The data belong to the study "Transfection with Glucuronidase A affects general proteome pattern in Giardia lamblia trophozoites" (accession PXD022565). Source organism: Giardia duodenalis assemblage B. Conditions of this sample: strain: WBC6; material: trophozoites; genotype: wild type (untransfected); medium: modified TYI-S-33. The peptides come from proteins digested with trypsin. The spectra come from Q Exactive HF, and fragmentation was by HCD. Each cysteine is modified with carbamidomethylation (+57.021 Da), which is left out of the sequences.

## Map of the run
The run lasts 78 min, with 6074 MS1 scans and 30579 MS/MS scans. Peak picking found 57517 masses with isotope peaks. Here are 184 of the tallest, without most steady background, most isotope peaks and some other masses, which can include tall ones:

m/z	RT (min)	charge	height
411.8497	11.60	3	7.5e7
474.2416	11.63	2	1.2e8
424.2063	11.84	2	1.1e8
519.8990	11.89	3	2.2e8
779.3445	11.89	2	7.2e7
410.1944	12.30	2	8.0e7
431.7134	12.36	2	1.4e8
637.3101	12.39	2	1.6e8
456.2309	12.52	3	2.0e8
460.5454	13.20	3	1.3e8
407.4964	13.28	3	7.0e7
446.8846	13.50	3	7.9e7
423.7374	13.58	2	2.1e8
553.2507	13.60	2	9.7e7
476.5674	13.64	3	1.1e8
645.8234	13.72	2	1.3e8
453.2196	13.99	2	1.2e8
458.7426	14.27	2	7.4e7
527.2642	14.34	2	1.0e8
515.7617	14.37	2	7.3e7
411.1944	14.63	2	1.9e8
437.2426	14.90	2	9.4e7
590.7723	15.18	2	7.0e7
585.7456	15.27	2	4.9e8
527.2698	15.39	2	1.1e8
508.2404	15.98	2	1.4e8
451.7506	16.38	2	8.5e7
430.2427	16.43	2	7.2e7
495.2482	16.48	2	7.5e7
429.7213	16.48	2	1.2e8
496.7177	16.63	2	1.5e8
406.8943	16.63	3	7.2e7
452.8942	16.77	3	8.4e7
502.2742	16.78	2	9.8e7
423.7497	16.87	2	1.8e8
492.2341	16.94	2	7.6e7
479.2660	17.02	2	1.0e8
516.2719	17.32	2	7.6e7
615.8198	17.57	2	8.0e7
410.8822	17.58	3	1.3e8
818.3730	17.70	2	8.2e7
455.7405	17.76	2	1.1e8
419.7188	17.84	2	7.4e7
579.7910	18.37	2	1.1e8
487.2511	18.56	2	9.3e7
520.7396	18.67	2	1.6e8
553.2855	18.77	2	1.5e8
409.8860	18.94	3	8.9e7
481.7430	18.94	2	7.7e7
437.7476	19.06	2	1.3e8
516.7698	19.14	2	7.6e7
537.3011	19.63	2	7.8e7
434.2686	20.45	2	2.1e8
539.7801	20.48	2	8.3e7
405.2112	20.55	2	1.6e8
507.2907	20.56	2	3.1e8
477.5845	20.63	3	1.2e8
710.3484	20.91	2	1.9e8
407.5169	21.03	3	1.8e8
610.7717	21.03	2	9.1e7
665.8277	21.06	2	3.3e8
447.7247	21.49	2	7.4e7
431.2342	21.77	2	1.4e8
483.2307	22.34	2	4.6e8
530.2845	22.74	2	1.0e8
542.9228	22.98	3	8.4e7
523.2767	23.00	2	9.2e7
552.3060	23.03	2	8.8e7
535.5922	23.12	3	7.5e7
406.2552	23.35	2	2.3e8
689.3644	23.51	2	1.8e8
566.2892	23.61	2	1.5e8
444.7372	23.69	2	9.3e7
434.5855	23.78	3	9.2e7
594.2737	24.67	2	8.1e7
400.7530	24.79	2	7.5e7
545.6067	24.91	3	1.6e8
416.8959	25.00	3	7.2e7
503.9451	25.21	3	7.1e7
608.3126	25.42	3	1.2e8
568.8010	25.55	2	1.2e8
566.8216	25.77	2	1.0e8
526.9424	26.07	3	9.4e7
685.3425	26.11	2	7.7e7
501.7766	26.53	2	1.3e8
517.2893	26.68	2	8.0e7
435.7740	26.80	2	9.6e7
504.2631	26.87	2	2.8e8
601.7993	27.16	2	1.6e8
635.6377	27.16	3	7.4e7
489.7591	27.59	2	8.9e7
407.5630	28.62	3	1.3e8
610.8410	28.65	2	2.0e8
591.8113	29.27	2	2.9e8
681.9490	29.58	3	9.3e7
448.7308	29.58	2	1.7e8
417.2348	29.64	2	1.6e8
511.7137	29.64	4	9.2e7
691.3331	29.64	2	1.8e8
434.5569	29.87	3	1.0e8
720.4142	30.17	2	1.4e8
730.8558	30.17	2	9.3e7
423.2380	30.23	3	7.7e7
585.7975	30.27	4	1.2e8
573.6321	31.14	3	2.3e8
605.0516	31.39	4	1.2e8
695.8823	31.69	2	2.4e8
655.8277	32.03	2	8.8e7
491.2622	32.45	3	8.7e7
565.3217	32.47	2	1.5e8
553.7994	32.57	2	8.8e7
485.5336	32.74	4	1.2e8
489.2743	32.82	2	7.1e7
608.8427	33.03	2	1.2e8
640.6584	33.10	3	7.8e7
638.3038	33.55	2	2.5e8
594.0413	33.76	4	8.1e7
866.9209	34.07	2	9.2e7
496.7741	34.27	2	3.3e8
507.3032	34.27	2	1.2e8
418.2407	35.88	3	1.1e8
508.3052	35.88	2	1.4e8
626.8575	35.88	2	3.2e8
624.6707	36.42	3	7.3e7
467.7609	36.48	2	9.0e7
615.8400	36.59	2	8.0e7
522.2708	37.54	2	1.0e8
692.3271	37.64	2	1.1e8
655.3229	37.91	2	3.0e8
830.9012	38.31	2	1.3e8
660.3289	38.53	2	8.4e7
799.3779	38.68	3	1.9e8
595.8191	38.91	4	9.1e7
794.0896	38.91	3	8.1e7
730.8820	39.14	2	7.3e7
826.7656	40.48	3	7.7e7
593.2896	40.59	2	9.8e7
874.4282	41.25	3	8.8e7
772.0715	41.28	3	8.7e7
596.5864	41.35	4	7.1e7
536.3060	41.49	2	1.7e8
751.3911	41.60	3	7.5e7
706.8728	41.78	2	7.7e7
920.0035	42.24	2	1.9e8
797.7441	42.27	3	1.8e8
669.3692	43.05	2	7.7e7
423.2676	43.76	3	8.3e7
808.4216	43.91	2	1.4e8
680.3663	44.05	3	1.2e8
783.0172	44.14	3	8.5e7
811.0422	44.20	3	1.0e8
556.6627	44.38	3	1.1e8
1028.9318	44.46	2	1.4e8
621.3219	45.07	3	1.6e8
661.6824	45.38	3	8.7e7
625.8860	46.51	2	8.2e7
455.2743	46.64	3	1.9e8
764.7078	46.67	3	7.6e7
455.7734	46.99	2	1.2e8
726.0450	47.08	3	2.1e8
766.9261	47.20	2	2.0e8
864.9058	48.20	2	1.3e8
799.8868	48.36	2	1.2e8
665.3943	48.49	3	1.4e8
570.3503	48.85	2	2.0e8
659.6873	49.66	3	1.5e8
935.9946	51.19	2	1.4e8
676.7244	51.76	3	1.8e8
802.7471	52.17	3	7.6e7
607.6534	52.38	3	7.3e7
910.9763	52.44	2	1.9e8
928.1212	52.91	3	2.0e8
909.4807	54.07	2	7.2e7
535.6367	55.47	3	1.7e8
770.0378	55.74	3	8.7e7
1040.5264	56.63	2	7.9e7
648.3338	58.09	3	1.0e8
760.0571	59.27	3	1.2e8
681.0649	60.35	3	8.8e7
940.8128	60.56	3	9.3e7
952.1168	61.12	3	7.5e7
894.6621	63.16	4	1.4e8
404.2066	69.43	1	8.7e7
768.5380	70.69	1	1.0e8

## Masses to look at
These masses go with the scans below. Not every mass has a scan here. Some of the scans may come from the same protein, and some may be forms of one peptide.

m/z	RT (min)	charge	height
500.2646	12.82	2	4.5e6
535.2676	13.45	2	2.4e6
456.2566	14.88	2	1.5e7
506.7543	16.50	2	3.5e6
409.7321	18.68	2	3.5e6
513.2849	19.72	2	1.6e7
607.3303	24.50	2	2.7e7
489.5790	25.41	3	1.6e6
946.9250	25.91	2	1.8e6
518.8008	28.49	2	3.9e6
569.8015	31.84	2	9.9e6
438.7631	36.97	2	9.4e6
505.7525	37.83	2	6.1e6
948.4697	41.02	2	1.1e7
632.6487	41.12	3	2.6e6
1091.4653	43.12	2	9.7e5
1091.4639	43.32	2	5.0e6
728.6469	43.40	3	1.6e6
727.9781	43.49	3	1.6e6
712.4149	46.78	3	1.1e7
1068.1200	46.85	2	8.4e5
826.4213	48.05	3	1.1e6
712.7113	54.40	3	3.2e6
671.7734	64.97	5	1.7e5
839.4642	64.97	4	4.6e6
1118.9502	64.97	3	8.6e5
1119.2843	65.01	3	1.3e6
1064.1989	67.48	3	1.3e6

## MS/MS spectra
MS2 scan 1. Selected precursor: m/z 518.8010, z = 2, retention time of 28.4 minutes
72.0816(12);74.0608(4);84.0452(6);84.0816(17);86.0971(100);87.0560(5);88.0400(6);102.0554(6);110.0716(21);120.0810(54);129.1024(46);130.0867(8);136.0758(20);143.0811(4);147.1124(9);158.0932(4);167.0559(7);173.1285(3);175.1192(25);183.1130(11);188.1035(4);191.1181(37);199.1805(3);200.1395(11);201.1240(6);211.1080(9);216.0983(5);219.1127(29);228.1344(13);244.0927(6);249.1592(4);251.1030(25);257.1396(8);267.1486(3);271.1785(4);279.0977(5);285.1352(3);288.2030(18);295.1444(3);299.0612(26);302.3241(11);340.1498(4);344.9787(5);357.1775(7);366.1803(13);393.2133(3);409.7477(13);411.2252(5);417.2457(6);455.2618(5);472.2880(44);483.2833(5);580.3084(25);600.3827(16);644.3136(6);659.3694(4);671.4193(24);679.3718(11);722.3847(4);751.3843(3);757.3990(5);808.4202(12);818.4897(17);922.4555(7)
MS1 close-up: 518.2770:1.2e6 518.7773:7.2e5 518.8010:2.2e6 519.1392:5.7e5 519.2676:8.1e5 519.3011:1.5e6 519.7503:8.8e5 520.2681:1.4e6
Shortlist: no confident match

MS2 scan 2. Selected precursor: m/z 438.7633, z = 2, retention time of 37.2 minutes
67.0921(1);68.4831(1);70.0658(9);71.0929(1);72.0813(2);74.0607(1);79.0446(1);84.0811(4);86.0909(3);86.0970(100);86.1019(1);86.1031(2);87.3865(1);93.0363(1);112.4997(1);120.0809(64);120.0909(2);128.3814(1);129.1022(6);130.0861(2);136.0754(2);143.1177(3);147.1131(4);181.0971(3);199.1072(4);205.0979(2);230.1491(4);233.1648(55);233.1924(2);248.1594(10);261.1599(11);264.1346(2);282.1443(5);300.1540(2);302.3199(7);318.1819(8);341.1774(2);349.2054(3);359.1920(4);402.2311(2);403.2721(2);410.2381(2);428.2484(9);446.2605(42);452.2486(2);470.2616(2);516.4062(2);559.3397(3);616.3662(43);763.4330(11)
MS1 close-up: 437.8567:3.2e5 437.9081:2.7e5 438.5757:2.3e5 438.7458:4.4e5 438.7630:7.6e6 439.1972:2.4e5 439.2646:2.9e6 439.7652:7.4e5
Shortlist:
* LFGLPTTK	0.99
Fragment matches: 70.07 = imm(P); 74.06 = imm(T); 84.08 = imm(K-NH3); 86.10 = imm(L/I); 120.08 = imm(F); 129.10 = y1-H2O; 130.09 = y1-NH3; 147.11 = y1; 181.10 = int(PT-H2O); 199.11 = int(PT); 205.10 = int(FG); 230.15 = y2-H2O; 233.16 = a2; 248.16 = y2; 261.16 = b2; 282.14 = int(PTT-H2O); 300.15 = int(PTT); 318.18 = b3; 349.21 = y3; 428.25 = y4-H2O; 446.26 = y4; 559.34 = y5; 616.37 = y6; 763.43 = y7

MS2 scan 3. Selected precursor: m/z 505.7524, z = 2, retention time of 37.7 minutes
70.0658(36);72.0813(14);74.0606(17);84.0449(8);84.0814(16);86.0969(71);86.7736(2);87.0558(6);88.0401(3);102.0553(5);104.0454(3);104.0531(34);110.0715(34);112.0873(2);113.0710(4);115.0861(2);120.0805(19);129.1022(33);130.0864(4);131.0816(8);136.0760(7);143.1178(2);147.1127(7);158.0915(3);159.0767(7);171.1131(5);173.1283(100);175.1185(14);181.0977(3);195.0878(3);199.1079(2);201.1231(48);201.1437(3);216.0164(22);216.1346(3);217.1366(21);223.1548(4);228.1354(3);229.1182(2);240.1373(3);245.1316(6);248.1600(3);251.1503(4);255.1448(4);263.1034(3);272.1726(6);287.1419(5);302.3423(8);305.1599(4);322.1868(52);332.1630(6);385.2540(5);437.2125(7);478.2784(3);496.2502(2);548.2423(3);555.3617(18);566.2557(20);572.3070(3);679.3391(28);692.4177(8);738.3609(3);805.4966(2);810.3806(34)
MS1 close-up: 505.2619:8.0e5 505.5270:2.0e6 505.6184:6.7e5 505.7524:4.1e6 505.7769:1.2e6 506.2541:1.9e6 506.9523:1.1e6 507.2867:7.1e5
Shortlist:
* SLMIEDFR	0.99
Fragment matches: 84.04 = imm(E-H2O); 86.10 = imm(L/I); 88.04 = imm(D); 102.06 = imm(E); 104.05 = imm(M); 112.09 = imm(R-NH3); 120.08 = imm(F); 158.09 = y1-NH3; 173.13 = a2; 175.12 = y1; 201.12 = b2; 217.14 = int(LM-CO); 245.13 = int(LM); 263.10 = int(DF); 305.16 = y2-NH3; 322.19 = y2; 332.16 = b3; 437.21 = y3; 548.24 = y4-H2O; 566.26 = y4; 679.34 = y5; 810.38 = y6

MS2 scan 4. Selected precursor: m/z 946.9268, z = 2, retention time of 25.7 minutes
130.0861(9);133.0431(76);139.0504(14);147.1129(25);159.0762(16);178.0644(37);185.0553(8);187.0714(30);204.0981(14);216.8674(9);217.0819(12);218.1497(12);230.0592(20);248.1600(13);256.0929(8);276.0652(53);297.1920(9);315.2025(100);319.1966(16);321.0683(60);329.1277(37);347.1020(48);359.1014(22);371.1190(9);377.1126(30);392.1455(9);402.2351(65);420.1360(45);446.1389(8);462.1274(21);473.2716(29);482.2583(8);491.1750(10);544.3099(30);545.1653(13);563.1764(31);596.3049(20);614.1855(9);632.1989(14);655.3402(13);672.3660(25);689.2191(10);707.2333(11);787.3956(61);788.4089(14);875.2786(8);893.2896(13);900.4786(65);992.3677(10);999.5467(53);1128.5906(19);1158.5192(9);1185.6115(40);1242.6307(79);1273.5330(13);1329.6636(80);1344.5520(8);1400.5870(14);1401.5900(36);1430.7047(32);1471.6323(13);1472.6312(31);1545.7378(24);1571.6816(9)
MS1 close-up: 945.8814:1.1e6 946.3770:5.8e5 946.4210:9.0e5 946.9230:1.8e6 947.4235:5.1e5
Shortlist: not identified
A peptide near this m/z would explain some peaks: CCVAGADCCQINYATK, charge 2, m/z 945.88; its peaks: 147.11 = y1; 248.16 = y2; 319.20 = y3; 321.07 = b2; 420.14 = b3; 482.26 = y4; 491.18 = b4; 596.30 = y5; 1400.59 = y12; 1471.63 = y13

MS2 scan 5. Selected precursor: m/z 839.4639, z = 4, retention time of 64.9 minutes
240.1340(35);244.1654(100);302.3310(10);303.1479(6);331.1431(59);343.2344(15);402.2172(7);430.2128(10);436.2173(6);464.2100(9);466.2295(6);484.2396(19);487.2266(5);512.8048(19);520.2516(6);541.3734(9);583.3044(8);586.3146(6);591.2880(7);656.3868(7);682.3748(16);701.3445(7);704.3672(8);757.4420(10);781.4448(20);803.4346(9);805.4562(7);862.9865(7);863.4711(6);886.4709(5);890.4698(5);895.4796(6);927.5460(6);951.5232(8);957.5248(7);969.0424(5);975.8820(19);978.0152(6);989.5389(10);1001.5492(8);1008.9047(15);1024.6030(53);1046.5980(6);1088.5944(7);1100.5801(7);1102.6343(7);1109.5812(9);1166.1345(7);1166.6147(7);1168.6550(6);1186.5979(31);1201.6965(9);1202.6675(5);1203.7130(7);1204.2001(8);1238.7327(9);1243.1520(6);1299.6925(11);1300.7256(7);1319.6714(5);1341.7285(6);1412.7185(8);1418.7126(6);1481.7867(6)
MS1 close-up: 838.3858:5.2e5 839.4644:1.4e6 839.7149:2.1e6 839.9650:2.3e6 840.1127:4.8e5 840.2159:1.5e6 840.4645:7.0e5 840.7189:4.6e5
Shortlist:
* GCIVGPDLHALSVVLVDAGDKTLPGLTDVVVPK	0.99
Fragment matches: 244.17 = y2; 303.15 = a3; 331.14 = b3; 343.23 = y3; 402.22 = a4; 430.21 = b4; 466.23 = b9-H2O^2; 484.24 = int(PGLTD); 487.23 = b5; 512.80 = y10^2; 541.37 = y5; 583.30 = int(PGLTDV); 656.39 = y6; 757.44 = y7; 805.46 = y16^2; 862.99 = y17^2; 927.55 = y9; 969.04 = y19^2; 975.88 = y29^3; 1008.90 = y30^3; 1024.60 = y10; 1046.60 = y31^3; 1100.58 = b22-H2O^2; 1102.63 = y22-H2O^2; 1109.58 = b22^2; 1166.13 = b23^2; 1203.71 = y24^2; 1238.73 = y12; 1243.15 = b25^2; 1299.69 = b26^2; 1319.67 = b13; 1341.73 = b27-NH3^2

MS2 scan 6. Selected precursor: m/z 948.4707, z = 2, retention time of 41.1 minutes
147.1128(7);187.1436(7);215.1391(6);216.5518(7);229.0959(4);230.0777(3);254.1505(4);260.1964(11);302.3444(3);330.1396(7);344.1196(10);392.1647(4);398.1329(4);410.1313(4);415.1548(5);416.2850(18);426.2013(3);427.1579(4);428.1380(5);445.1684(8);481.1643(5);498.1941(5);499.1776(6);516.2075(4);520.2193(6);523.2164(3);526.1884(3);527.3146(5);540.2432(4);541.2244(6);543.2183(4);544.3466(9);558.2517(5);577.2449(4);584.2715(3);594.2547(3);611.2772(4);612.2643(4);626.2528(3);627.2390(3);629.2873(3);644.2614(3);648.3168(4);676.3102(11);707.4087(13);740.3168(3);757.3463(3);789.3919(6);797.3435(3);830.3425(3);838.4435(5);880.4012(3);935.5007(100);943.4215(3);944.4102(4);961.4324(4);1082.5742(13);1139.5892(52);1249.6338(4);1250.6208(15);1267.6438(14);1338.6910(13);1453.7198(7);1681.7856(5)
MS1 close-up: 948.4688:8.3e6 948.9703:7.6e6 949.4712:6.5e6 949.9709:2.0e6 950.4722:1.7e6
Shortlist:
* ITGGNDAQGFPMYQGVLK	0.99
Fragment matches: 147.11 = y1; 187.14 = a2; 215.14 = b2; 230.08 = int(ND); 254.15 = b3-H2O; 260.20 = y2; 330.14 = int(TGGN); 344.12 = int(GGND); 392.16 = int(PMY); 416.29 = y4; 426.20 = b5-NH3; 520.22 = int(PMYQ); 527.31 = y5-NH3; 540.24 = b6-H2O; 541.22 = b6-NH3; 544.35 = y5; 558.25 = b6; 577.24 = int(PMYQG); 611.28 = b7-H2O; 612.26 = b7-NH3; 629.29 = b7; 676.31 = int(PMYQGV); 707.41 = y6; 740.32 = b8-NH3; 757.35 = b8; 797.34 = b9-NH3; 838.44 = y7; 935.50 = y8; 943.42 = b10-H2O; 944.41 = b10-NH3; 961.43 = b10; 1082.57 = y9; 1139.59 = y10; 1250.62 = y11-NH3; 1267.64 = y11; 1338.69 = y12; 1453.72 = y13; 1681.79 = y16

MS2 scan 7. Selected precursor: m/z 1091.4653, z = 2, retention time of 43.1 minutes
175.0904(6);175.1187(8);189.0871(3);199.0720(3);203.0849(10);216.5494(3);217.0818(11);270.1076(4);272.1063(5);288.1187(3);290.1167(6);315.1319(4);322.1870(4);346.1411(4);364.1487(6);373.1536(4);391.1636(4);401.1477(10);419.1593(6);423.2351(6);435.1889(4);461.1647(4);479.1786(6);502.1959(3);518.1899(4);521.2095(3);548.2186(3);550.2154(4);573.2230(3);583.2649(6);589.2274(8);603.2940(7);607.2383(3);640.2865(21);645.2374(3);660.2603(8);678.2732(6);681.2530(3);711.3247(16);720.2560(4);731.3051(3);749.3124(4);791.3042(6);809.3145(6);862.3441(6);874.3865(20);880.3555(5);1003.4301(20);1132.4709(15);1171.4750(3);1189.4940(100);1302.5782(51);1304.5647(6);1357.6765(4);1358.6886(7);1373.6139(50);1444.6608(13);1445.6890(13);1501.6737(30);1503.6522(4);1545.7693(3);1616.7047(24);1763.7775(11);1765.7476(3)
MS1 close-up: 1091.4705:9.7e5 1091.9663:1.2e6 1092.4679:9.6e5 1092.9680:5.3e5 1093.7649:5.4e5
Shortlist:
* MASEFDGAALGEEYAGCTFR	0.99
Fragment matches: 175.09 = a2; 175.12 = y1; 189.09 = int(SE-CO); 199.07 = int(SE-H2O); 203.08 = b2; 217.08 = int(SE); 270.11 = int(ASE-H2O); 272.11 = b3-H2O; 288.12 = int(ASE); 290.12 = b3; 315.13 = int(DGAA); 322.19 = y2; 346.14 = int(SEF-H2O); 364.15 = int(SEF); 391.16 = a4; 401.15 = b4-H2O; 419.16 = b4; 423.24 = y3; 435.19 = int(ASEF); 479.18 = int(SEFD); 548.22 = b5-H2O; 583.26 = y4; 640.29 = y5; 681.25 = b6; 711.32 = y6; 791.30 = b8-H2O; 809.31 = b8; 862.34 = b9-H2O; 874.39 = y7; 880.36 = b9; 1003.43 = y8; 1132.47 = y9; 1171.48 = y10-H2O; 1189.49 = y10; 1302.58 = y11; 1373.61 = y12; 1444.66 = y13; 1501.67 = y14; 1616.70 = y15; 1763.78 = y16

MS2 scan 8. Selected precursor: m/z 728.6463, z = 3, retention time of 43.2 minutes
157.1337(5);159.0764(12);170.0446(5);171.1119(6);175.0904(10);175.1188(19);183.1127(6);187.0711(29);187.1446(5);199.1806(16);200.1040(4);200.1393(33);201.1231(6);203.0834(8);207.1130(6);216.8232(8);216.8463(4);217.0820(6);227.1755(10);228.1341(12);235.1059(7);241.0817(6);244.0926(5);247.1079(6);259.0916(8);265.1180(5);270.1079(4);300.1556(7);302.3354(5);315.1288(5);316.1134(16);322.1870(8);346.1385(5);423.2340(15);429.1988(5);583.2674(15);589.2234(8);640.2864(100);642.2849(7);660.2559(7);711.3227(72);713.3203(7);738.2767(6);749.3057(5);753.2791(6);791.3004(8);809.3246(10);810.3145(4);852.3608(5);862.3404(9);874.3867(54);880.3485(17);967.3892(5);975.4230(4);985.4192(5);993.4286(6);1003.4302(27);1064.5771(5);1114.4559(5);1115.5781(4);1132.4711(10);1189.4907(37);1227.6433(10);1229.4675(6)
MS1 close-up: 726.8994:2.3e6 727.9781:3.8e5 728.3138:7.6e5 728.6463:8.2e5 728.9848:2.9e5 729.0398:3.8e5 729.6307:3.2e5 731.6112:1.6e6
Shortlist:
* MASEFDGAALGEEYAGCTFR with an M+2 precursor	0.99
Fragment matches: 159.08 = int(AS); 171.11 = int(LG); 175.09 = a2; 175.12 = y1; 187.07 = int(GE); 200.10 = int(GAA); 203.08 = b2; 207.11 = int(YA-CO); 217.08 = int(SE); 235.11 = int(YA); 241.08 = int(EE-H2O); 244.09 = int(DGA); 259.09 = int(EE); 300.16 = int(LGE); 315.13 = int(DGAA); 316.11 = int(GEE); 322.19 = y2; 423.23 = y3; 429.20 = int(LGEE); 583.27 = y4; 640.29 = y5; 711.32 = y6; 738.28 = b7; 791.30 = b8-H2O; 862.34 = b9-H2O; 874.39 = y7; 880.35 = b9; 975.42 = b10-H2O; 985.42 = y8-H2O; 993.43 = b10; 1003.43 = y8; 1114.46 = y9-H2O; 1132.47 = y9; 1189.49 = y10

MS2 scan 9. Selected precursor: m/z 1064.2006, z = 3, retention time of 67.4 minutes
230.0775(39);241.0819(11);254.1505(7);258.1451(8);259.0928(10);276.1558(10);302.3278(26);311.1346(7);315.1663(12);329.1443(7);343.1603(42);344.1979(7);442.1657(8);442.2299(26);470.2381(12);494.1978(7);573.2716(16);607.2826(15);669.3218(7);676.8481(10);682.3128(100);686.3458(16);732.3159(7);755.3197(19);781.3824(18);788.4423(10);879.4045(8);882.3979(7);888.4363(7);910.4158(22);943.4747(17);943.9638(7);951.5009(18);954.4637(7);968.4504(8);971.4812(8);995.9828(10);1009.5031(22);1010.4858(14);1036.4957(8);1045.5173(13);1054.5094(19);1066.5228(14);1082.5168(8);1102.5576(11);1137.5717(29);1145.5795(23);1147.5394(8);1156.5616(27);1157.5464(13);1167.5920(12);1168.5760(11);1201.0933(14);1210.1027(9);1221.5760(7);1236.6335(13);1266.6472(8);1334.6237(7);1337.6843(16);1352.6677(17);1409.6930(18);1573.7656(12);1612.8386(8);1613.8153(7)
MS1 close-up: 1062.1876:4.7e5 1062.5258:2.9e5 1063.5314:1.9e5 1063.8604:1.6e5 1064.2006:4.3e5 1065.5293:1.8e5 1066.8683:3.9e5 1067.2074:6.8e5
Shortlist:
* DNIVMLGDLTLVADEYGP(+15.99)VFVEVPDGSHIG with an M+3 precursor	0.50
* DNIVM(+15.99)LGDLTLVADEYGPVFVEVPDGSHIG with an M+3 precursor	0.40
Fragment matches under the best match: 230.08 = b2; 315.17 = a3; 343.16 = b3; 344.20 = int(IVM); 442.23 = b4; 470.24 = y5; 494.20 = int(PDGSH); 573.27 = b5; 607.28 = int(PDGSHI); 669.32 = b6-NH3; 682.31 = y7; 686.35 = b6; 781.38 = y8; 910.42 = y9; 954.46 = b9-NH3; 971.48 = b9; 1009.50 = y10; 1054.51 = b10-H2O; 1156.56 = y11; 1167.59 = b11-H2O; 1168.58 = b11-NH3

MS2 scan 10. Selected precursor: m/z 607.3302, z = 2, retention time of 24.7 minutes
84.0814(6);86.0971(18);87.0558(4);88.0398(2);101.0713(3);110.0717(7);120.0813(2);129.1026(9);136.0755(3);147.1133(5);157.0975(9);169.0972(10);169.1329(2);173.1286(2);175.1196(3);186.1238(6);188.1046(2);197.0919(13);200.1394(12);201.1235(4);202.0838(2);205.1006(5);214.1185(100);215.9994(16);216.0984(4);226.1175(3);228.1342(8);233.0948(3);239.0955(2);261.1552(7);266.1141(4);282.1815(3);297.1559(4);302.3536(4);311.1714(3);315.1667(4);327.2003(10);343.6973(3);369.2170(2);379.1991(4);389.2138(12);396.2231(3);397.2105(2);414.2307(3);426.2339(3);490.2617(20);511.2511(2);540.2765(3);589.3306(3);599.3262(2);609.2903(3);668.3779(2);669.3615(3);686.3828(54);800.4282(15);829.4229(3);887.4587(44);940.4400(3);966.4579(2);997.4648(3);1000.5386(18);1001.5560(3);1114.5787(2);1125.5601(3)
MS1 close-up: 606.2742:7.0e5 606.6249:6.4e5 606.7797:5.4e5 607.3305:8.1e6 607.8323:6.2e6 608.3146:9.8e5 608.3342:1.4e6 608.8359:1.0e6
Shortlist:
* VNISNPVTGANK	0.99
Fragment matches: 84.08 = imm(K-NH3); 86.10 = imm(L/I); 87.06 = imm(N); 129.10 = y1-H2O; 147.11 = y1; 173.13 = int(IS-CO); 186.12 = a2; 197.09 = b2-NH3; 200.14 = int(NI-CO); 201.12 = int(IS); 202.08 = int(SN); 214.12 = b2; 228.13 = int(NI); 261.16 = y2; 311.17 = int(NPV); 315.17 = y3-NH3; 327.20 = b3; 343.70 = y7^2; 389.21 = y4; 396.22 = b4-H2O; 397.21 = b4-NH3; 414.23 = b4; 426.23 = int(PVTGA); 490.26 = y5; 511.25 = b5-NH3; 540.28 = int(PVTGAN); 589.33 = y6; 668.38 = y7-H2O; 669.36 = y7-NH3; 686.38 = y7; 800.43 = y8; 887.46 = y9; 1000.54 = y10; 1114.58 = y11

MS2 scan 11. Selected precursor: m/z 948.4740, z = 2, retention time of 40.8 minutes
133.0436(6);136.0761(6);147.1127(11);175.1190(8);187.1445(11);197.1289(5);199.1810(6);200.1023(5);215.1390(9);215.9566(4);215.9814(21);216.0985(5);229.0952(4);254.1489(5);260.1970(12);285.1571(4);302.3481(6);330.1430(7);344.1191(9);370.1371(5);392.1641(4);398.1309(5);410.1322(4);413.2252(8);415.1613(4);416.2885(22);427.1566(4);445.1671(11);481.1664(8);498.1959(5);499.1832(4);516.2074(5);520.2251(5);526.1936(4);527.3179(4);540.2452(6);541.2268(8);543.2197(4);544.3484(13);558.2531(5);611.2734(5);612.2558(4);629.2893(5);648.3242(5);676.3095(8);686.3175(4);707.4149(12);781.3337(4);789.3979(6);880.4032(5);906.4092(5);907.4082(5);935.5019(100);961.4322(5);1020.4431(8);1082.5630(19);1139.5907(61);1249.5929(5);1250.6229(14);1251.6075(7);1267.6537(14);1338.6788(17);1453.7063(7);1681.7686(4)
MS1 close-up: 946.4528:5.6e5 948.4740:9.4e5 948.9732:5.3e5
The same precursor as scan 6 and at about the same time. Recurring here: scan 6's y6, y8, y9, y10, y11, y12, y13 and y16.
Shortlist:
* ITGGNDAQGFPMYQGVLK	0.99
Fragment matches: 136.08 = imm(Y); 147.11 = y1; 187.14 = a2; 197.13 = b2-H2O; 200.10 = int(AQ); 215.14 = b2; 216.10 = int(TGG); 229.10 = int(GGN); 254.15 = b3-H2O; 260.20 = y2; 285.16 = int(QGV); 330.14 = int(TGGN); 344.12 = int(GGND); 392.16 = int(PMY); 416.29 = y4; 520.23 = int(PMYQ); 527.32 = y5-NH3; 540.25 = b6-H2O; 541.23 = b6-NH3; 544.35 = y5; 558.25 = b6; 611.27 = b7-H2O; 612.26 = b7-NH3; 629.29 = b7; 676.31 = int(PMYQGV); 707.41 = y6; 935.50 = y8; 961.43 = b10; 1082.56 = y9; 1139.59 = y10; 1250.62 = y11-NH3; 1267.65 = y11; 1338.68 = y12; 1453.71 = y13; 1681.77 = y16

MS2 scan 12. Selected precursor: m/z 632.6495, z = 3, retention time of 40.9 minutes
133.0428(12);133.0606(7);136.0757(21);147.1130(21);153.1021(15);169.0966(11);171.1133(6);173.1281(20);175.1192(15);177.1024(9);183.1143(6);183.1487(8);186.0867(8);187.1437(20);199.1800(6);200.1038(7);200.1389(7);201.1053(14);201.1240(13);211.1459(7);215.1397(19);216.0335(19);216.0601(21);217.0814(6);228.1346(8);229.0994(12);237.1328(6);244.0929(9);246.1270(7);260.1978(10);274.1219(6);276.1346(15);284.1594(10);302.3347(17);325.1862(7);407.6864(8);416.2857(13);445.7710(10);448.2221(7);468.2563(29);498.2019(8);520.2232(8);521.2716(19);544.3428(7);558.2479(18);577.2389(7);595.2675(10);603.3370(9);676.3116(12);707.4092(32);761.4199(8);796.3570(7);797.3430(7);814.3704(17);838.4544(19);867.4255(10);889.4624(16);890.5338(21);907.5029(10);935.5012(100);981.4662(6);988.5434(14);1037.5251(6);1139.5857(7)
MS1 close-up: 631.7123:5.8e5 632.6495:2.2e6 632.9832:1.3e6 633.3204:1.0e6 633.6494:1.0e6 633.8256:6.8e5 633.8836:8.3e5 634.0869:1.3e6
Same neutral mass as scan 6, at another charge and at about the same time. The peaks in common include scan 6's y1, y2, y4, y5, y6, y7, y8 and y10.
Shortlist:
* ITGGNDAQGFPMYQGVLK	0.99
Fragment matches: 136.08 = imm(Y); 147.11 = y1; 186.09 = int(QG); 187.14 = a2; 200.10 = int(AQ); 201.11 = int(PM-CO); 215.14 = b2; 229.10 = int(PM); 260.20 = y2; 416.29 = y4; 448.22 = int(YQGV); 468.26 = y8^2; 520.22 = int(PMYQ); 544.34 = y5; 558.25 = b6; 676.31 = int(PMYQGV); 707.41 = y6; 796.36 = b9-H2O; 797.34 = b9-NH3; 814.37 = b9; 838.45 = y7; 935.50 = y8; 1139.59 = y10

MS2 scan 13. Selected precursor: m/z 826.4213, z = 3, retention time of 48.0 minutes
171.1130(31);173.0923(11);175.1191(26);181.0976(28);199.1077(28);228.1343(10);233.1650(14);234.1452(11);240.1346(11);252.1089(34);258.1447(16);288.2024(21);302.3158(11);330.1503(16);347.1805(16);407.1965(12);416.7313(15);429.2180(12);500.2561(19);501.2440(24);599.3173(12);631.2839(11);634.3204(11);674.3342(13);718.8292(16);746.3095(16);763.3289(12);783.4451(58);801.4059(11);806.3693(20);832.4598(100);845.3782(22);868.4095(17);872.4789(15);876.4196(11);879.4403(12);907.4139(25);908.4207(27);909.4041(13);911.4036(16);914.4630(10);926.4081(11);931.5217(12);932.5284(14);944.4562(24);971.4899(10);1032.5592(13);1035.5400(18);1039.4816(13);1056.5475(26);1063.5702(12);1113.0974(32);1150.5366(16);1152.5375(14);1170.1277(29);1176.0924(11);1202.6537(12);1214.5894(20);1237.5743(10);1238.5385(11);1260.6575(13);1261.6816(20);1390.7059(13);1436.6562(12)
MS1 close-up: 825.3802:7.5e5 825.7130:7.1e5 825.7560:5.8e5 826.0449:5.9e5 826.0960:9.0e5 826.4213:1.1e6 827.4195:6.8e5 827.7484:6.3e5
Shortlist:
* EKGISDGILDGEPTMVPASMLVSK with an M+3 precursor	0.60
* anything else	0.40
Fragment matches: 234.15 = y2; 240.13 = b2-H2O; 258.14 = b2; 416.73 = y8^2; 832.46 = y8; 914.46 = y18-NH3^2; 931.52 = y9; 932.53 = y9 isotope; 971.49 = y19-H2O^2; 1214.59 = b12; 1260.66 = y12

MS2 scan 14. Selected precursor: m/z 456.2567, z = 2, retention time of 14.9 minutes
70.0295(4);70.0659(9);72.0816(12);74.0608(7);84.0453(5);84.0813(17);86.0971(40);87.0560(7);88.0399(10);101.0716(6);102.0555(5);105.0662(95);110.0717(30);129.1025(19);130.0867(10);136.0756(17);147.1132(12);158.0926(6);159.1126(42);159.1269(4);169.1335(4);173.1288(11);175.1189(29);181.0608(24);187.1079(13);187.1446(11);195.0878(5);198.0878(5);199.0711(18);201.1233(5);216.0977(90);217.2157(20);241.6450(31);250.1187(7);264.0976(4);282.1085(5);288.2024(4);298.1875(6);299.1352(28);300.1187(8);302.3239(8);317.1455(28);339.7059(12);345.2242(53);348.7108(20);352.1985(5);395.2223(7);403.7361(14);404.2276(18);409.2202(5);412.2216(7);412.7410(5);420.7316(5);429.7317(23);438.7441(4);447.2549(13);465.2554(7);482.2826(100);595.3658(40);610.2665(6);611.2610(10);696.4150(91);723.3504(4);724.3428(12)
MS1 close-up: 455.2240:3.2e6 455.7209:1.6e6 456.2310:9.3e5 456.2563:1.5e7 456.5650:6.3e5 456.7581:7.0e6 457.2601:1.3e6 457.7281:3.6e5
Shortlist:
* SQTIHGLR	0.99
Fragment matches: 74.06 = imm(T); 84.05 = imm(Q-NH3); 86.10 = imm(L/I); 101.07 = imm(Q); 110.07 = imm(H); 158.09 = y1-NH3; 175.12 = y1; 195.09 = int(HG); 198.09 = b2-H2O; 199.07 = b2-NH3; 216.10 = b2; 241.65 = y4^2; 288.20 = y2; 298.19 = y5^2; 299.14 = b3-H2O; 300.12 = b3-NH3; 317.15 = b3; 339.71 = y6-H2O^2; 345.22 = y3; 348.71 = y6^2; 352.20 = int(TIH); 403.74 = y7-H2O^2; 404.23 = y7-NH3^2; 409.22 = int(TIHG); 412.22 = b4-H2O; 412.74 = y7^2; 447.25 = precursor-H2O^2; 465.26 = y4-NH3; 482.28 = y4; 595.37 = y5; 696.42 = y6

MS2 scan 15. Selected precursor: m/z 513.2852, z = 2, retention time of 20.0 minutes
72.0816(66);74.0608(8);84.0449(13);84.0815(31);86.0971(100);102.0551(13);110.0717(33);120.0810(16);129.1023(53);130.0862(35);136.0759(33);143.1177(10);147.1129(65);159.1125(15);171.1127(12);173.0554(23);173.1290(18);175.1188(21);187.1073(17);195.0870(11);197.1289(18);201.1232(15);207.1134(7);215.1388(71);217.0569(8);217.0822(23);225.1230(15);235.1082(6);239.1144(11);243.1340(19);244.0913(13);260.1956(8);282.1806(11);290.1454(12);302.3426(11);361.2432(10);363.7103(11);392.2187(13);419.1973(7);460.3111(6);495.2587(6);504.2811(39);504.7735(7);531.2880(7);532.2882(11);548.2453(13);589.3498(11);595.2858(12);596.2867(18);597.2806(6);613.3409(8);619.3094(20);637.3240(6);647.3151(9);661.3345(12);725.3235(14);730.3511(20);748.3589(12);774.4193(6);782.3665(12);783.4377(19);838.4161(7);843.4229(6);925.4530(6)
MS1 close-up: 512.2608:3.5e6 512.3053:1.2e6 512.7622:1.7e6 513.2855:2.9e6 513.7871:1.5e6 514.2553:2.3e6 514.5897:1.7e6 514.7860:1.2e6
Shortlist:
* ELGHEVTLK	0.99
Fragment matches: 72.08 = imm(V); 74.06 = imm(T); 84.04 = imm(E-H2O); 84.08 = imm(K-NH3); 86.10 = imm(L/I); 102.06 = a1; 110.07 = imm(H); 129.10 = y1-H2O; 130.09 = y1-NH3; 143.12 = int(LG-CO); 147.11 = y1; 171.11 = int(LG); 173.13 = int(VT-CO); 195.09 = int(GH); 201.12 = int(VT); 215.14 = a2; 225.12 = b2-H2O; 243.13 = b2; 260.20 = y2; 361.24 = y3; 363.71 = y6^2; 392.22 = y7^2; 419.20 = b4-H2O; 460.31 = y4; 504.28 = precursor-H2O^2; 504.77 = precursor-NH3^2; 548.25 = b5-H2O; 589.35 = y5; 647.32 = b6-H2O; 748.36 = b7-H2O; 783.44 = y7

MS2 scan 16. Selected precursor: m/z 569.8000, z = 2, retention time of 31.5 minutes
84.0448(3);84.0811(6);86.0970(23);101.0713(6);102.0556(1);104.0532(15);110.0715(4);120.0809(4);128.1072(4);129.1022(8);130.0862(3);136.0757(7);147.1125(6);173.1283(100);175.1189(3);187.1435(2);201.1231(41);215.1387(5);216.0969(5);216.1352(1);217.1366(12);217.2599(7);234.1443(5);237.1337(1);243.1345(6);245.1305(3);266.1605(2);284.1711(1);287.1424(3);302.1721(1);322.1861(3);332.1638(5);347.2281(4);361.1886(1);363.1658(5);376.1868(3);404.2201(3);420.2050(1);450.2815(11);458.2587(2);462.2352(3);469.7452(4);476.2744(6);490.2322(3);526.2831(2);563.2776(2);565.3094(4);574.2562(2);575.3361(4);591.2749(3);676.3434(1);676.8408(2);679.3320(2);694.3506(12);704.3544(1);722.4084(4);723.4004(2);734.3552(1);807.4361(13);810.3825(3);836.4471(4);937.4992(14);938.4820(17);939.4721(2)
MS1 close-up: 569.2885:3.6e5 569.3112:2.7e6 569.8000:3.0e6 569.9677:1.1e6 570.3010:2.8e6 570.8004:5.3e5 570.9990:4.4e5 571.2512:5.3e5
Compared with scan 3, the neutral mass is about 128.10 Da heavier. The peaks in common include that scan's b2 and b3. Moved by the same mass: that scan's y2 to 450.28 (y3 here), y3 to 565.31 (y4 here), y4 to 694.35 (y5 here), y5 to 807.44 (y6 here), y6 to 938.48 (y7 here).
Shortlist:
* SLMIEDFRK	0.99
Fragment matches: 84.04 = imm(E-H2O); 84.08 = imm(K-NH3); 86.10 = imm(L/I); 102.06 = imm(E); 104.05 = imm(M); 120.08 = imm(F); 129.10 = y1-H2O; 130.09 = y1-NH3; 147.11 = y1; 173.13 = a2; 201.12 = b2; 215.14 = int(IE-CO); 217.14 = int(LM-CO); 243.13 = int(IE); 245.13 = int(LM); 332.16 = b3; 404.22 = y6^2; 450.28 = y3; 469.75 = y7^2; 526.28 = y8^2; 565.31 = y4; 676.34 = y5-H2O; 694.35 = y5; 807.44 = y6; 938.48 = y7
Probable co-eluting peptide: TVTNFVEISK, charge 2, m/z 569.31; its peaks: 234.14 = y2; 302.17 = b3; 347.23 = y3; 476.27 = y4; 563.28 = b5; 575.34 = y5; 722.41 = y6; 836.45 = y7; 937.50 = y8

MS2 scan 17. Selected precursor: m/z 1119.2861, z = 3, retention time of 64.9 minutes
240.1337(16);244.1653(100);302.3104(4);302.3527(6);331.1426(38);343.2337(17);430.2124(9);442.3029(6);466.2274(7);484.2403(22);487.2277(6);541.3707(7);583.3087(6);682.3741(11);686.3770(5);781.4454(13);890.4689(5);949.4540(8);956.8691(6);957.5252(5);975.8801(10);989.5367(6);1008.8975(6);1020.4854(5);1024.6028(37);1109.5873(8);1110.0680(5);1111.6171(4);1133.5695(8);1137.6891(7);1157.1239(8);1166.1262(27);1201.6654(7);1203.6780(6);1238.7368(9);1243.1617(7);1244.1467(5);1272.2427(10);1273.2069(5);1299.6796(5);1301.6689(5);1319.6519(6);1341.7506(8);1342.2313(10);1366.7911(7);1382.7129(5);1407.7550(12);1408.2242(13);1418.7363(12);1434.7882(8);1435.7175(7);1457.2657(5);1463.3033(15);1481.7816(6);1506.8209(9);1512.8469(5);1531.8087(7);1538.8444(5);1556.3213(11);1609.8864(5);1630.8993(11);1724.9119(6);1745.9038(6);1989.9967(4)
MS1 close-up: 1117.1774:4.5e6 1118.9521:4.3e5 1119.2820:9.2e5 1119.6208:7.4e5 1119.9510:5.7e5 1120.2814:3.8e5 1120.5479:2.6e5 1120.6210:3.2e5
Shortlist:
* GCIVGPDLHALSVVLVDAGDKTLPGLTDVVVPK with an M+1 precursor	0.99
Fragment matches: 244.17 = y2; 331.14 = b3; 343.23 = y3; 430.21 = b4; 442.30 = y4; 466.23 = b9-H2O^2; 484.24 = int(PGLTD); 487.23 = b5; 541.37 = y5; 583.31 = int(PGLTDV); 949.45 = b9; 1008.90 = y30^3; 1020.49 = b10; 1024.60 = y10; 1109.59 = b22^2; 1111.62 = y22^2; 1133.57 = b11; 1137.69 = y11; 1157.12 = b23-H2O^2; 1166.13 = b23^2; 1203.68 = y24^2; 1238.74 = y12; 1243.16 = b25^2; 1272.24 = y25^2; 1299.68 = b26^2; 1301.67 = b13-H2O; 1319.65 = b13; 1407.76 = b28^2; 1418.74 = b14; 1434.79 = y28^2; 1457.27 = b29^2; 1463.30 = y29^2; 1506.82 = b30^2; 1512.85 = y30^2; 1531.81 = b15; 1556.32 = b31^2; 1609.89 = y16; 1630.90 = b16; 1724.91 = y17; 1745.90 = b17

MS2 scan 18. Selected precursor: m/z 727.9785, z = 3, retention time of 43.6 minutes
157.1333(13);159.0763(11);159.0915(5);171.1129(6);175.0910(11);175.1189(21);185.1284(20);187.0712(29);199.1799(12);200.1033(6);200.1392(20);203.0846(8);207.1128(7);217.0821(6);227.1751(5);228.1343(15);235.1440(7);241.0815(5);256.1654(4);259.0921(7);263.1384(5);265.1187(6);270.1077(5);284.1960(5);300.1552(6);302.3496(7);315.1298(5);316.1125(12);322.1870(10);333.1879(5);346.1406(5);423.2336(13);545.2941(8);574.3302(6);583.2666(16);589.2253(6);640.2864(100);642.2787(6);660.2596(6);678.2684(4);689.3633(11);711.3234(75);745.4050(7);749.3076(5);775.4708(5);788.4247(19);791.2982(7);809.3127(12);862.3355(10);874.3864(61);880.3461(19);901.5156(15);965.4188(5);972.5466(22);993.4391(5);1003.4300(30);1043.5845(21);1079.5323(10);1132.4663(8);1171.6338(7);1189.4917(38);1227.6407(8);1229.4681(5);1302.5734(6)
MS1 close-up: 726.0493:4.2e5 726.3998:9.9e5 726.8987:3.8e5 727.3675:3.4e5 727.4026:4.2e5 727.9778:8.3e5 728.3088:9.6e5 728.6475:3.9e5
The same neutral mass as scan 7, in a different charge state and at about the same time. Shared peaks include scan 7's y4, y5, y6, y7, y8, y9, y10 and y11.
Shortlist:
* MASEFDGAALGEEYAGCTFR	0.99
Fragment matches: 157.13 = int(AL-CO); 159.08 = int(AS); 171.11 = int(LG); 175.09 = a2; 175.12 = y1; 185.13 = int(AL); 187.07 = int(GE); 200.10 = int(GAA); 203.08 = b2; 217.08 = int(SE); 241.08 = int(EE-H2O); 256.17 = int(AAL); 259.09 = int(EE); 300.16 = int(LGE); 315.13 = int(DGAA); 316.11 = int(GEE); 322.19 = y2; 423.23 = y3; 583.27 = y4; 640.29 = y5; 711.32 = y6; 791.30 = b8-H2O; 809.31 = b8; 862.34 = b9-H2O; 874.39 = y7; 880.35 = b9; 993.44 = b10; 1003.43 = y8; 1132.47 = y9; 1189.49 = y10; 1302.57 = y11

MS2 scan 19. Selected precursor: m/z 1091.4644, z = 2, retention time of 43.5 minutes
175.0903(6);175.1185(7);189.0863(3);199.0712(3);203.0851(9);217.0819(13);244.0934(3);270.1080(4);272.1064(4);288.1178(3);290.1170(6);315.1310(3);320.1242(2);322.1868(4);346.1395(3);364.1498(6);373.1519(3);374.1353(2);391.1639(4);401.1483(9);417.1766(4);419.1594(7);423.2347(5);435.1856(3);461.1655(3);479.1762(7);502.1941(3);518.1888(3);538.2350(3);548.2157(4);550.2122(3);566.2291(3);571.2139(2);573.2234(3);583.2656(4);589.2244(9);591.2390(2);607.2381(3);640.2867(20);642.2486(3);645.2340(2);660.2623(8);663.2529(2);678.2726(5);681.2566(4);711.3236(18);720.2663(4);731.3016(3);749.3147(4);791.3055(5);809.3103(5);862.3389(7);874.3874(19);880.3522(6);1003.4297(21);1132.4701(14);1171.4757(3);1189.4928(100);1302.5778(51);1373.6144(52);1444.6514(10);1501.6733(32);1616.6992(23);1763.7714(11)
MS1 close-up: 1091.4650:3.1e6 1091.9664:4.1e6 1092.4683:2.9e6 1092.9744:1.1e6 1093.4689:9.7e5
Same neutral mass as scan 18, at another charge and at about the same time. Shared peaks include scan 18's y4, y5, y6, y7, y8, y9, y10 and y11.
Shortlist:
* MASEFDGAALGEEYAGCTFR	0.99
Fragment matches: 175.09 = a2; 175.12 = y1; 189.09 = int(SE-CO); 199.07 = int(SE-H2O); 203.09 = b2; 217.08 = int(SE); 244.09 = int(DGA); 270.11 = int(ASE-H2O); 272.11 = b3-H2O; 288.12 = int(ASE); 290.12 = b3; 315.13 = int(DGAA); 320.12 = int(FDG); 322.19 = y2; 346.14 = int(SEF-H2O); 364.15 = int(SEF); 391.16 = a4; 401.15 = b4-H2O; 419.16 = b4; 423.23 = y3; 435.19 = int(ASEF); 479.18 = int(SEFD); 538.24 = a5; 548.22 = b5-H2O; 566.23 = b5; 583.27 = y4; 640.29 = y5; 681.26 = b6; 711.32 = y6; 720.27 = b7-H2O; 791.31 = b8-H2O; 809.31 = b8; 862.34 = b9-H2O; 874.39 = y7; 880.35 = b9; 1003.43 = y8; 1132.47 = y9; 1171.48 = y10-H2O; 1189.49 = y10; 1302.58 = y11; 1373.61 = y12; 1444.65 = y13; 1501.67 = y14; 1616.70 = y15; 1763.77 = y16

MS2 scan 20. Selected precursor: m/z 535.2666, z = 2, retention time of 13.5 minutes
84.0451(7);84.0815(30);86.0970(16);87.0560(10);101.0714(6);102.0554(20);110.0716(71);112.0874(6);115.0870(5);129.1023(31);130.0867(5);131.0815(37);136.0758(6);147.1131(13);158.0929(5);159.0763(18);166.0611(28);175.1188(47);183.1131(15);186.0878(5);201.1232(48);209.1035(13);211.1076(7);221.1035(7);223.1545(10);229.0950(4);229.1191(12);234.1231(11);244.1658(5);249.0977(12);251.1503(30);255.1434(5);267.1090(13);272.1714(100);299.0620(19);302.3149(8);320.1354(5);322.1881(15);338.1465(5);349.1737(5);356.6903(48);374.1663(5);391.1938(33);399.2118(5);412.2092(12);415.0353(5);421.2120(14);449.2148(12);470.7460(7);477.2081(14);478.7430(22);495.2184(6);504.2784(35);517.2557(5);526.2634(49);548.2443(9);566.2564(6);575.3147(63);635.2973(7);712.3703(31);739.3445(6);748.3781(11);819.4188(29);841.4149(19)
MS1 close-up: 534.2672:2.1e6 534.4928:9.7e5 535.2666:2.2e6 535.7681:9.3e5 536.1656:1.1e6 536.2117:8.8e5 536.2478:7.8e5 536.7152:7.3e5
Shortlist:
* EVEHAISER	0.99
Fragment matches: 84.05 = imm(E-H2O); 86.10 = imm(L/I); 102.06 = a1; 110.07 = imm(H); 112.09 = imm(R-NH3); 158.09 = y1-NH3; 175.12 = y1; 201.12 = a2; 209.10 = int(HA); 211.11 = b2-H2O; 229.12 = b2; 249.10 = int(EH-H2O); 267.11 = int(EH); 320.14 = int(EHA-H2O); 322.19 = int(HAI); 338.15 = int(EHA); 356.69 = y6^2; 374.17 = y3-NH3; 391.19 = y3; 412.21 = y7-H2O^2; 421.21 = y7^2; 470.75 = y8^2; 477.21 = b4-H2O; 495.22 = b4; 504.28 = y4; 526.26 = precursor-H2O^2; 548.24 = b5-H2O; 566.26 = b5; 575.31 = y5; 712.37 = y6; 841.41 = y7

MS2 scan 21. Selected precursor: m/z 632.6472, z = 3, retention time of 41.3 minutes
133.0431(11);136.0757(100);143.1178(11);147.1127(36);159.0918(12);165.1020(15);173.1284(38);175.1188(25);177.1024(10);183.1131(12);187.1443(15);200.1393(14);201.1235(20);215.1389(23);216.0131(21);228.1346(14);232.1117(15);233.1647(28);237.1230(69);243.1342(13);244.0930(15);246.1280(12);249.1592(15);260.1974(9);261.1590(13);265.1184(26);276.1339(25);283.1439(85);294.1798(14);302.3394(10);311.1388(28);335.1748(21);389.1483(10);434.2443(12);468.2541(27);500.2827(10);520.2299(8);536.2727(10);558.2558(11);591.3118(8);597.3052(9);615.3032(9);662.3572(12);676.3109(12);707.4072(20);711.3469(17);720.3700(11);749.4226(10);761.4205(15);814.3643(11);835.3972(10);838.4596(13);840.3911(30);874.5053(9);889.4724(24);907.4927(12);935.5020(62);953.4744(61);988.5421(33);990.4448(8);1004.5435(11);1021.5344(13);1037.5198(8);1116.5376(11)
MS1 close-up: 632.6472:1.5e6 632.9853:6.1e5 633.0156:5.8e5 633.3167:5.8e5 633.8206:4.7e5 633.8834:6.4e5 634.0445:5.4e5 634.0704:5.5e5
Same precursor as scan 12 and at about the same time. The peaks in common include scan 12's b2, b6, b9, y1, y2, y6, y8 and y8^2.
Shortlist:
* ITGGNDAQGFPMYQGVLK	0.90
Fragment matches: 136.08 = imm(Y); 147.11 = y1; 187.14 = a2; 215.14 = b2; 260.20 = y2; 468.25 = y8^2; 558.26 = b6; 676.31 = int(PMYQGV); 707.41 = y6; 814.36 = b9; 935.50 = y8

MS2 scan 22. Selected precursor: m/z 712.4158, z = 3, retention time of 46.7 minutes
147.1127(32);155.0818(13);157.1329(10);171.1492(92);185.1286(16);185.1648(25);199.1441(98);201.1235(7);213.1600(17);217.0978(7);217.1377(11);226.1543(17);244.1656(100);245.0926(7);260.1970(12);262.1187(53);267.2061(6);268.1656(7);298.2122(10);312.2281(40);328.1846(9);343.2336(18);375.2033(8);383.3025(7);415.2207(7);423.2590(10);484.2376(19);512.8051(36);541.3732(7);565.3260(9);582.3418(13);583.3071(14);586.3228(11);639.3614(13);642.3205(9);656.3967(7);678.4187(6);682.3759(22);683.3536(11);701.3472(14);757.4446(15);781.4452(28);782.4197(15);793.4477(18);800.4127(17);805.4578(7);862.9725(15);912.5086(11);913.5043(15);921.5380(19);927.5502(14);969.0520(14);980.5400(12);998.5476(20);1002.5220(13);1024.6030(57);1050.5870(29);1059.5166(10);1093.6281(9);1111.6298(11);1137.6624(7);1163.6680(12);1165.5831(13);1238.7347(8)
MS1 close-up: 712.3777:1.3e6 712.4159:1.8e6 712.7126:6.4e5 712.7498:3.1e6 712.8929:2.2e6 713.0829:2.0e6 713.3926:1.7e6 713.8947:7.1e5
Against scan 5, the neutral mass is about 1219.60 Da lighter. Recurring here: scan 5's y7, y9, y10, y10^2, y12, y16^2, y17^2 and y19^2.
Shortlist:
* VVLVDAGDKTLPGLTDVVVPK	0.99
Fragment matches: 147.11 = y1; 155.08 = int(PG); 171.15 = a2; 185.16 = int(VL-CO); 199.14 = b2; 213.16 = int(VL); 226.15 = y2-H2O; 244.17 = y2; 268.17 = int(LPG); 298.21 = int(VVV); 312.23 = b3; 328.18 = int(LVD); 343.23 = y3; 415.22 = int(TDVV); 484.24 = int(PGLTD); 512.81 = y10^2; 541.37 = y5; 583.31 = int(PGLTDV); 656.40 = y6; 757.44 = y7; 805.46 = y16^2; 862.97 = y17^2; 912.51 = y18^2; 927.55 = y9; 969.05 = y19^2; 980.54 = b10-H2O; 998.55 = b10; 1024.60 = y10; 1093.63 = b11-H2O; 1111.63 = b11; 1238.73 = y12

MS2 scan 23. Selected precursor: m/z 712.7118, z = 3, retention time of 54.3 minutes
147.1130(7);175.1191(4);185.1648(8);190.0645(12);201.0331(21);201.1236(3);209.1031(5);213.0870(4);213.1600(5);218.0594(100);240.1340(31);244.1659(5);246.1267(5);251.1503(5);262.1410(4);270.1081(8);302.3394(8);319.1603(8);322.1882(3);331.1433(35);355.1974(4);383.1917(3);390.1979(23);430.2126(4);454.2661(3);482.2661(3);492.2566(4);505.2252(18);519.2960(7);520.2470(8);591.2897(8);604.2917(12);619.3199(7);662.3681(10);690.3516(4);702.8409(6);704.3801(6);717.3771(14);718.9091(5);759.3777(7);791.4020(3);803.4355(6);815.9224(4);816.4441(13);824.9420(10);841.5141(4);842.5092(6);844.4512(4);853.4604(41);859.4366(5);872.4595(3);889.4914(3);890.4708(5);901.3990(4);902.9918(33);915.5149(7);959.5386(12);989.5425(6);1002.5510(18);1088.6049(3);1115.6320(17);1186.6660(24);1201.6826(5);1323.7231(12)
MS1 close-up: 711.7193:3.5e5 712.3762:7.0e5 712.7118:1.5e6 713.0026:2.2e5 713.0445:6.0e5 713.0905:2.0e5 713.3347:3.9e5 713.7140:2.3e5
Shortlist:
* GCIVGPDLHALSVVLVDAGDK with an M+1 precursor	0.99
Fragment matches: 147.11 = y1; 185.16 = int(IV-CO); 190.06 = a2; 201.12 = int(LS); 209.10 = int(HA); 213.09 = int(PD); 213.16 = int(IV); 218.06 = b2; 251.15 = int(LH); 262.14 = y2; 270.11 = int(GPD); 319.16 = y3; 322.19 = int(LHA); 331.14 = b3; 383.19 = int(GPDL); 390.20 = y4; 430.21 = b4; 505.23 = y5; 604.29 = y6; 662.37 = y13^2; 717.38 = y7; 718.91 = y14^2; 816.44 = y8; 824.94 = y16^2; 844.45 = y17-H2O^2; 853.46 = y17^2; 902.99 = y18^2; 915.51 = y9; 959.54 = y19^2; 1002.55 = y10; 1115.63 = y11; 1186.67 = y12; 1323.72 = y13

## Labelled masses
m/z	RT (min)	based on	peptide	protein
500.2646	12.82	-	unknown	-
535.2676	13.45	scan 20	EVEHAISER	-
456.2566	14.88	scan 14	SQTIHGLR	40S ribosomal protein S6 (A0A132NTI8)
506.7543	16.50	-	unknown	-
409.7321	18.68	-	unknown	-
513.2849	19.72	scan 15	ELGHEVTLK	40S ribosomal protein S6 (A0A132NTI8)
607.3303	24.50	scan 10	VNISNPVTGANK	40S ribosomal protein S6 (A0A132NTI8)
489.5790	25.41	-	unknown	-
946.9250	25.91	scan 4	unknown	-
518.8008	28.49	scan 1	unknown	-
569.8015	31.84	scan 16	SLMIEDFRK	40S ribosomal protein S6 (A0A132NTI8)
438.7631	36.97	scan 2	LFGLPTTK	40S ribosomal protein S6 (A0A132NTI8)
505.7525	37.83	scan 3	SLMIEDFR	40S ribosomal protein S6 (A0A132NTI8)
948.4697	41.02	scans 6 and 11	ITGGNDAQGFPMYQGVLK	40S ribosomal protein S6 (A0A132NTI8)
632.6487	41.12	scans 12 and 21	ITGGNDAQGFPMYQGVLK	40S ribosomal protein S6 (A0A132NTI8)
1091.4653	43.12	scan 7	MASEFDGAALGEEYAGCTFR	40S ribosomal protein S6 (A0A132NTI8)
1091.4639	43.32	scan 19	MASEFDGAALGEEYAGCTFR	40S ribosomal protein S6 (A0A132NTI8)
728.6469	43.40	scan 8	MASEFDGAALGEEYAGCTFR with an M+2 precursor	40S ribosomal protein S6 (A0A132NTI8)
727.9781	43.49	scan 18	MASEFDGAALGEEYAGCTFR	40S ribosomal protein S6 (A0A132NTI8)
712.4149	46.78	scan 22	VVLVDAGDKTLPGLTDVVVPK	40S ribosomal protein S6 (A0A132NTI8)
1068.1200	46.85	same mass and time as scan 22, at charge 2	VVLVDAGDKTLPGLTDVVVPK	40S ribosomal protein S6 (A0A132NTI8)
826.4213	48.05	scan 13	EKGISDGILDGEPTMVPASMLVSK with an M+3 precursor (uncertain)	-
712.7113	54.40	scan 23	GCIVGPDLHALSVVLVDAGDK with an M+1 precursor	40S ribosomal protein S6 (A0A132NTI8)
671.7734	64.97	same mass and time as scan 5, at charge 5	GCIVGPDLHALSVVLVDAGDKTLPGLTDVVVPK	40S ribosomal protein S6 (A0A132NTI8)
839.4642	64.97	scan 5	GCIVGPDLHALSVVLVDAGDKTLPGLTDVVVPK	40S ribosomal protein S6 (A0A132NTI8)
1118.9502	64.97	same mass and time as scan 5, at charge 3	GCIVGPDLHALSVVLVDAGDKTLPGLTDVVVPK	40S ribosomal protein S6 (A0A132NTI8)
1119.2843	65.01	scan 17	GCIVGPDLHALSVVLVDAGDKTLPGLTDVVVPK with an M+1 precursor	40S ribosomal protein S6 (A0A132NTI8)
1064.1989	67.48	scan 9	DNIVMLGDLTLVADEYGP(+15.99)VFVEVPDGSHIG with an M+3 precursor (site uncertain)	-

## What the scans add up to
- Scans 2, 3, 5, 6, 7, 8, 10, 11, 12, 14, 15, 16, 17, 18, 19, 21, 22 and 23: 11 peptides of 40S ribosomal protein S6 (QR46_2617, A0A132NTI8). These scans cover residues 9-75, 105-137, 150-157 and 172-180 of its 248 residues.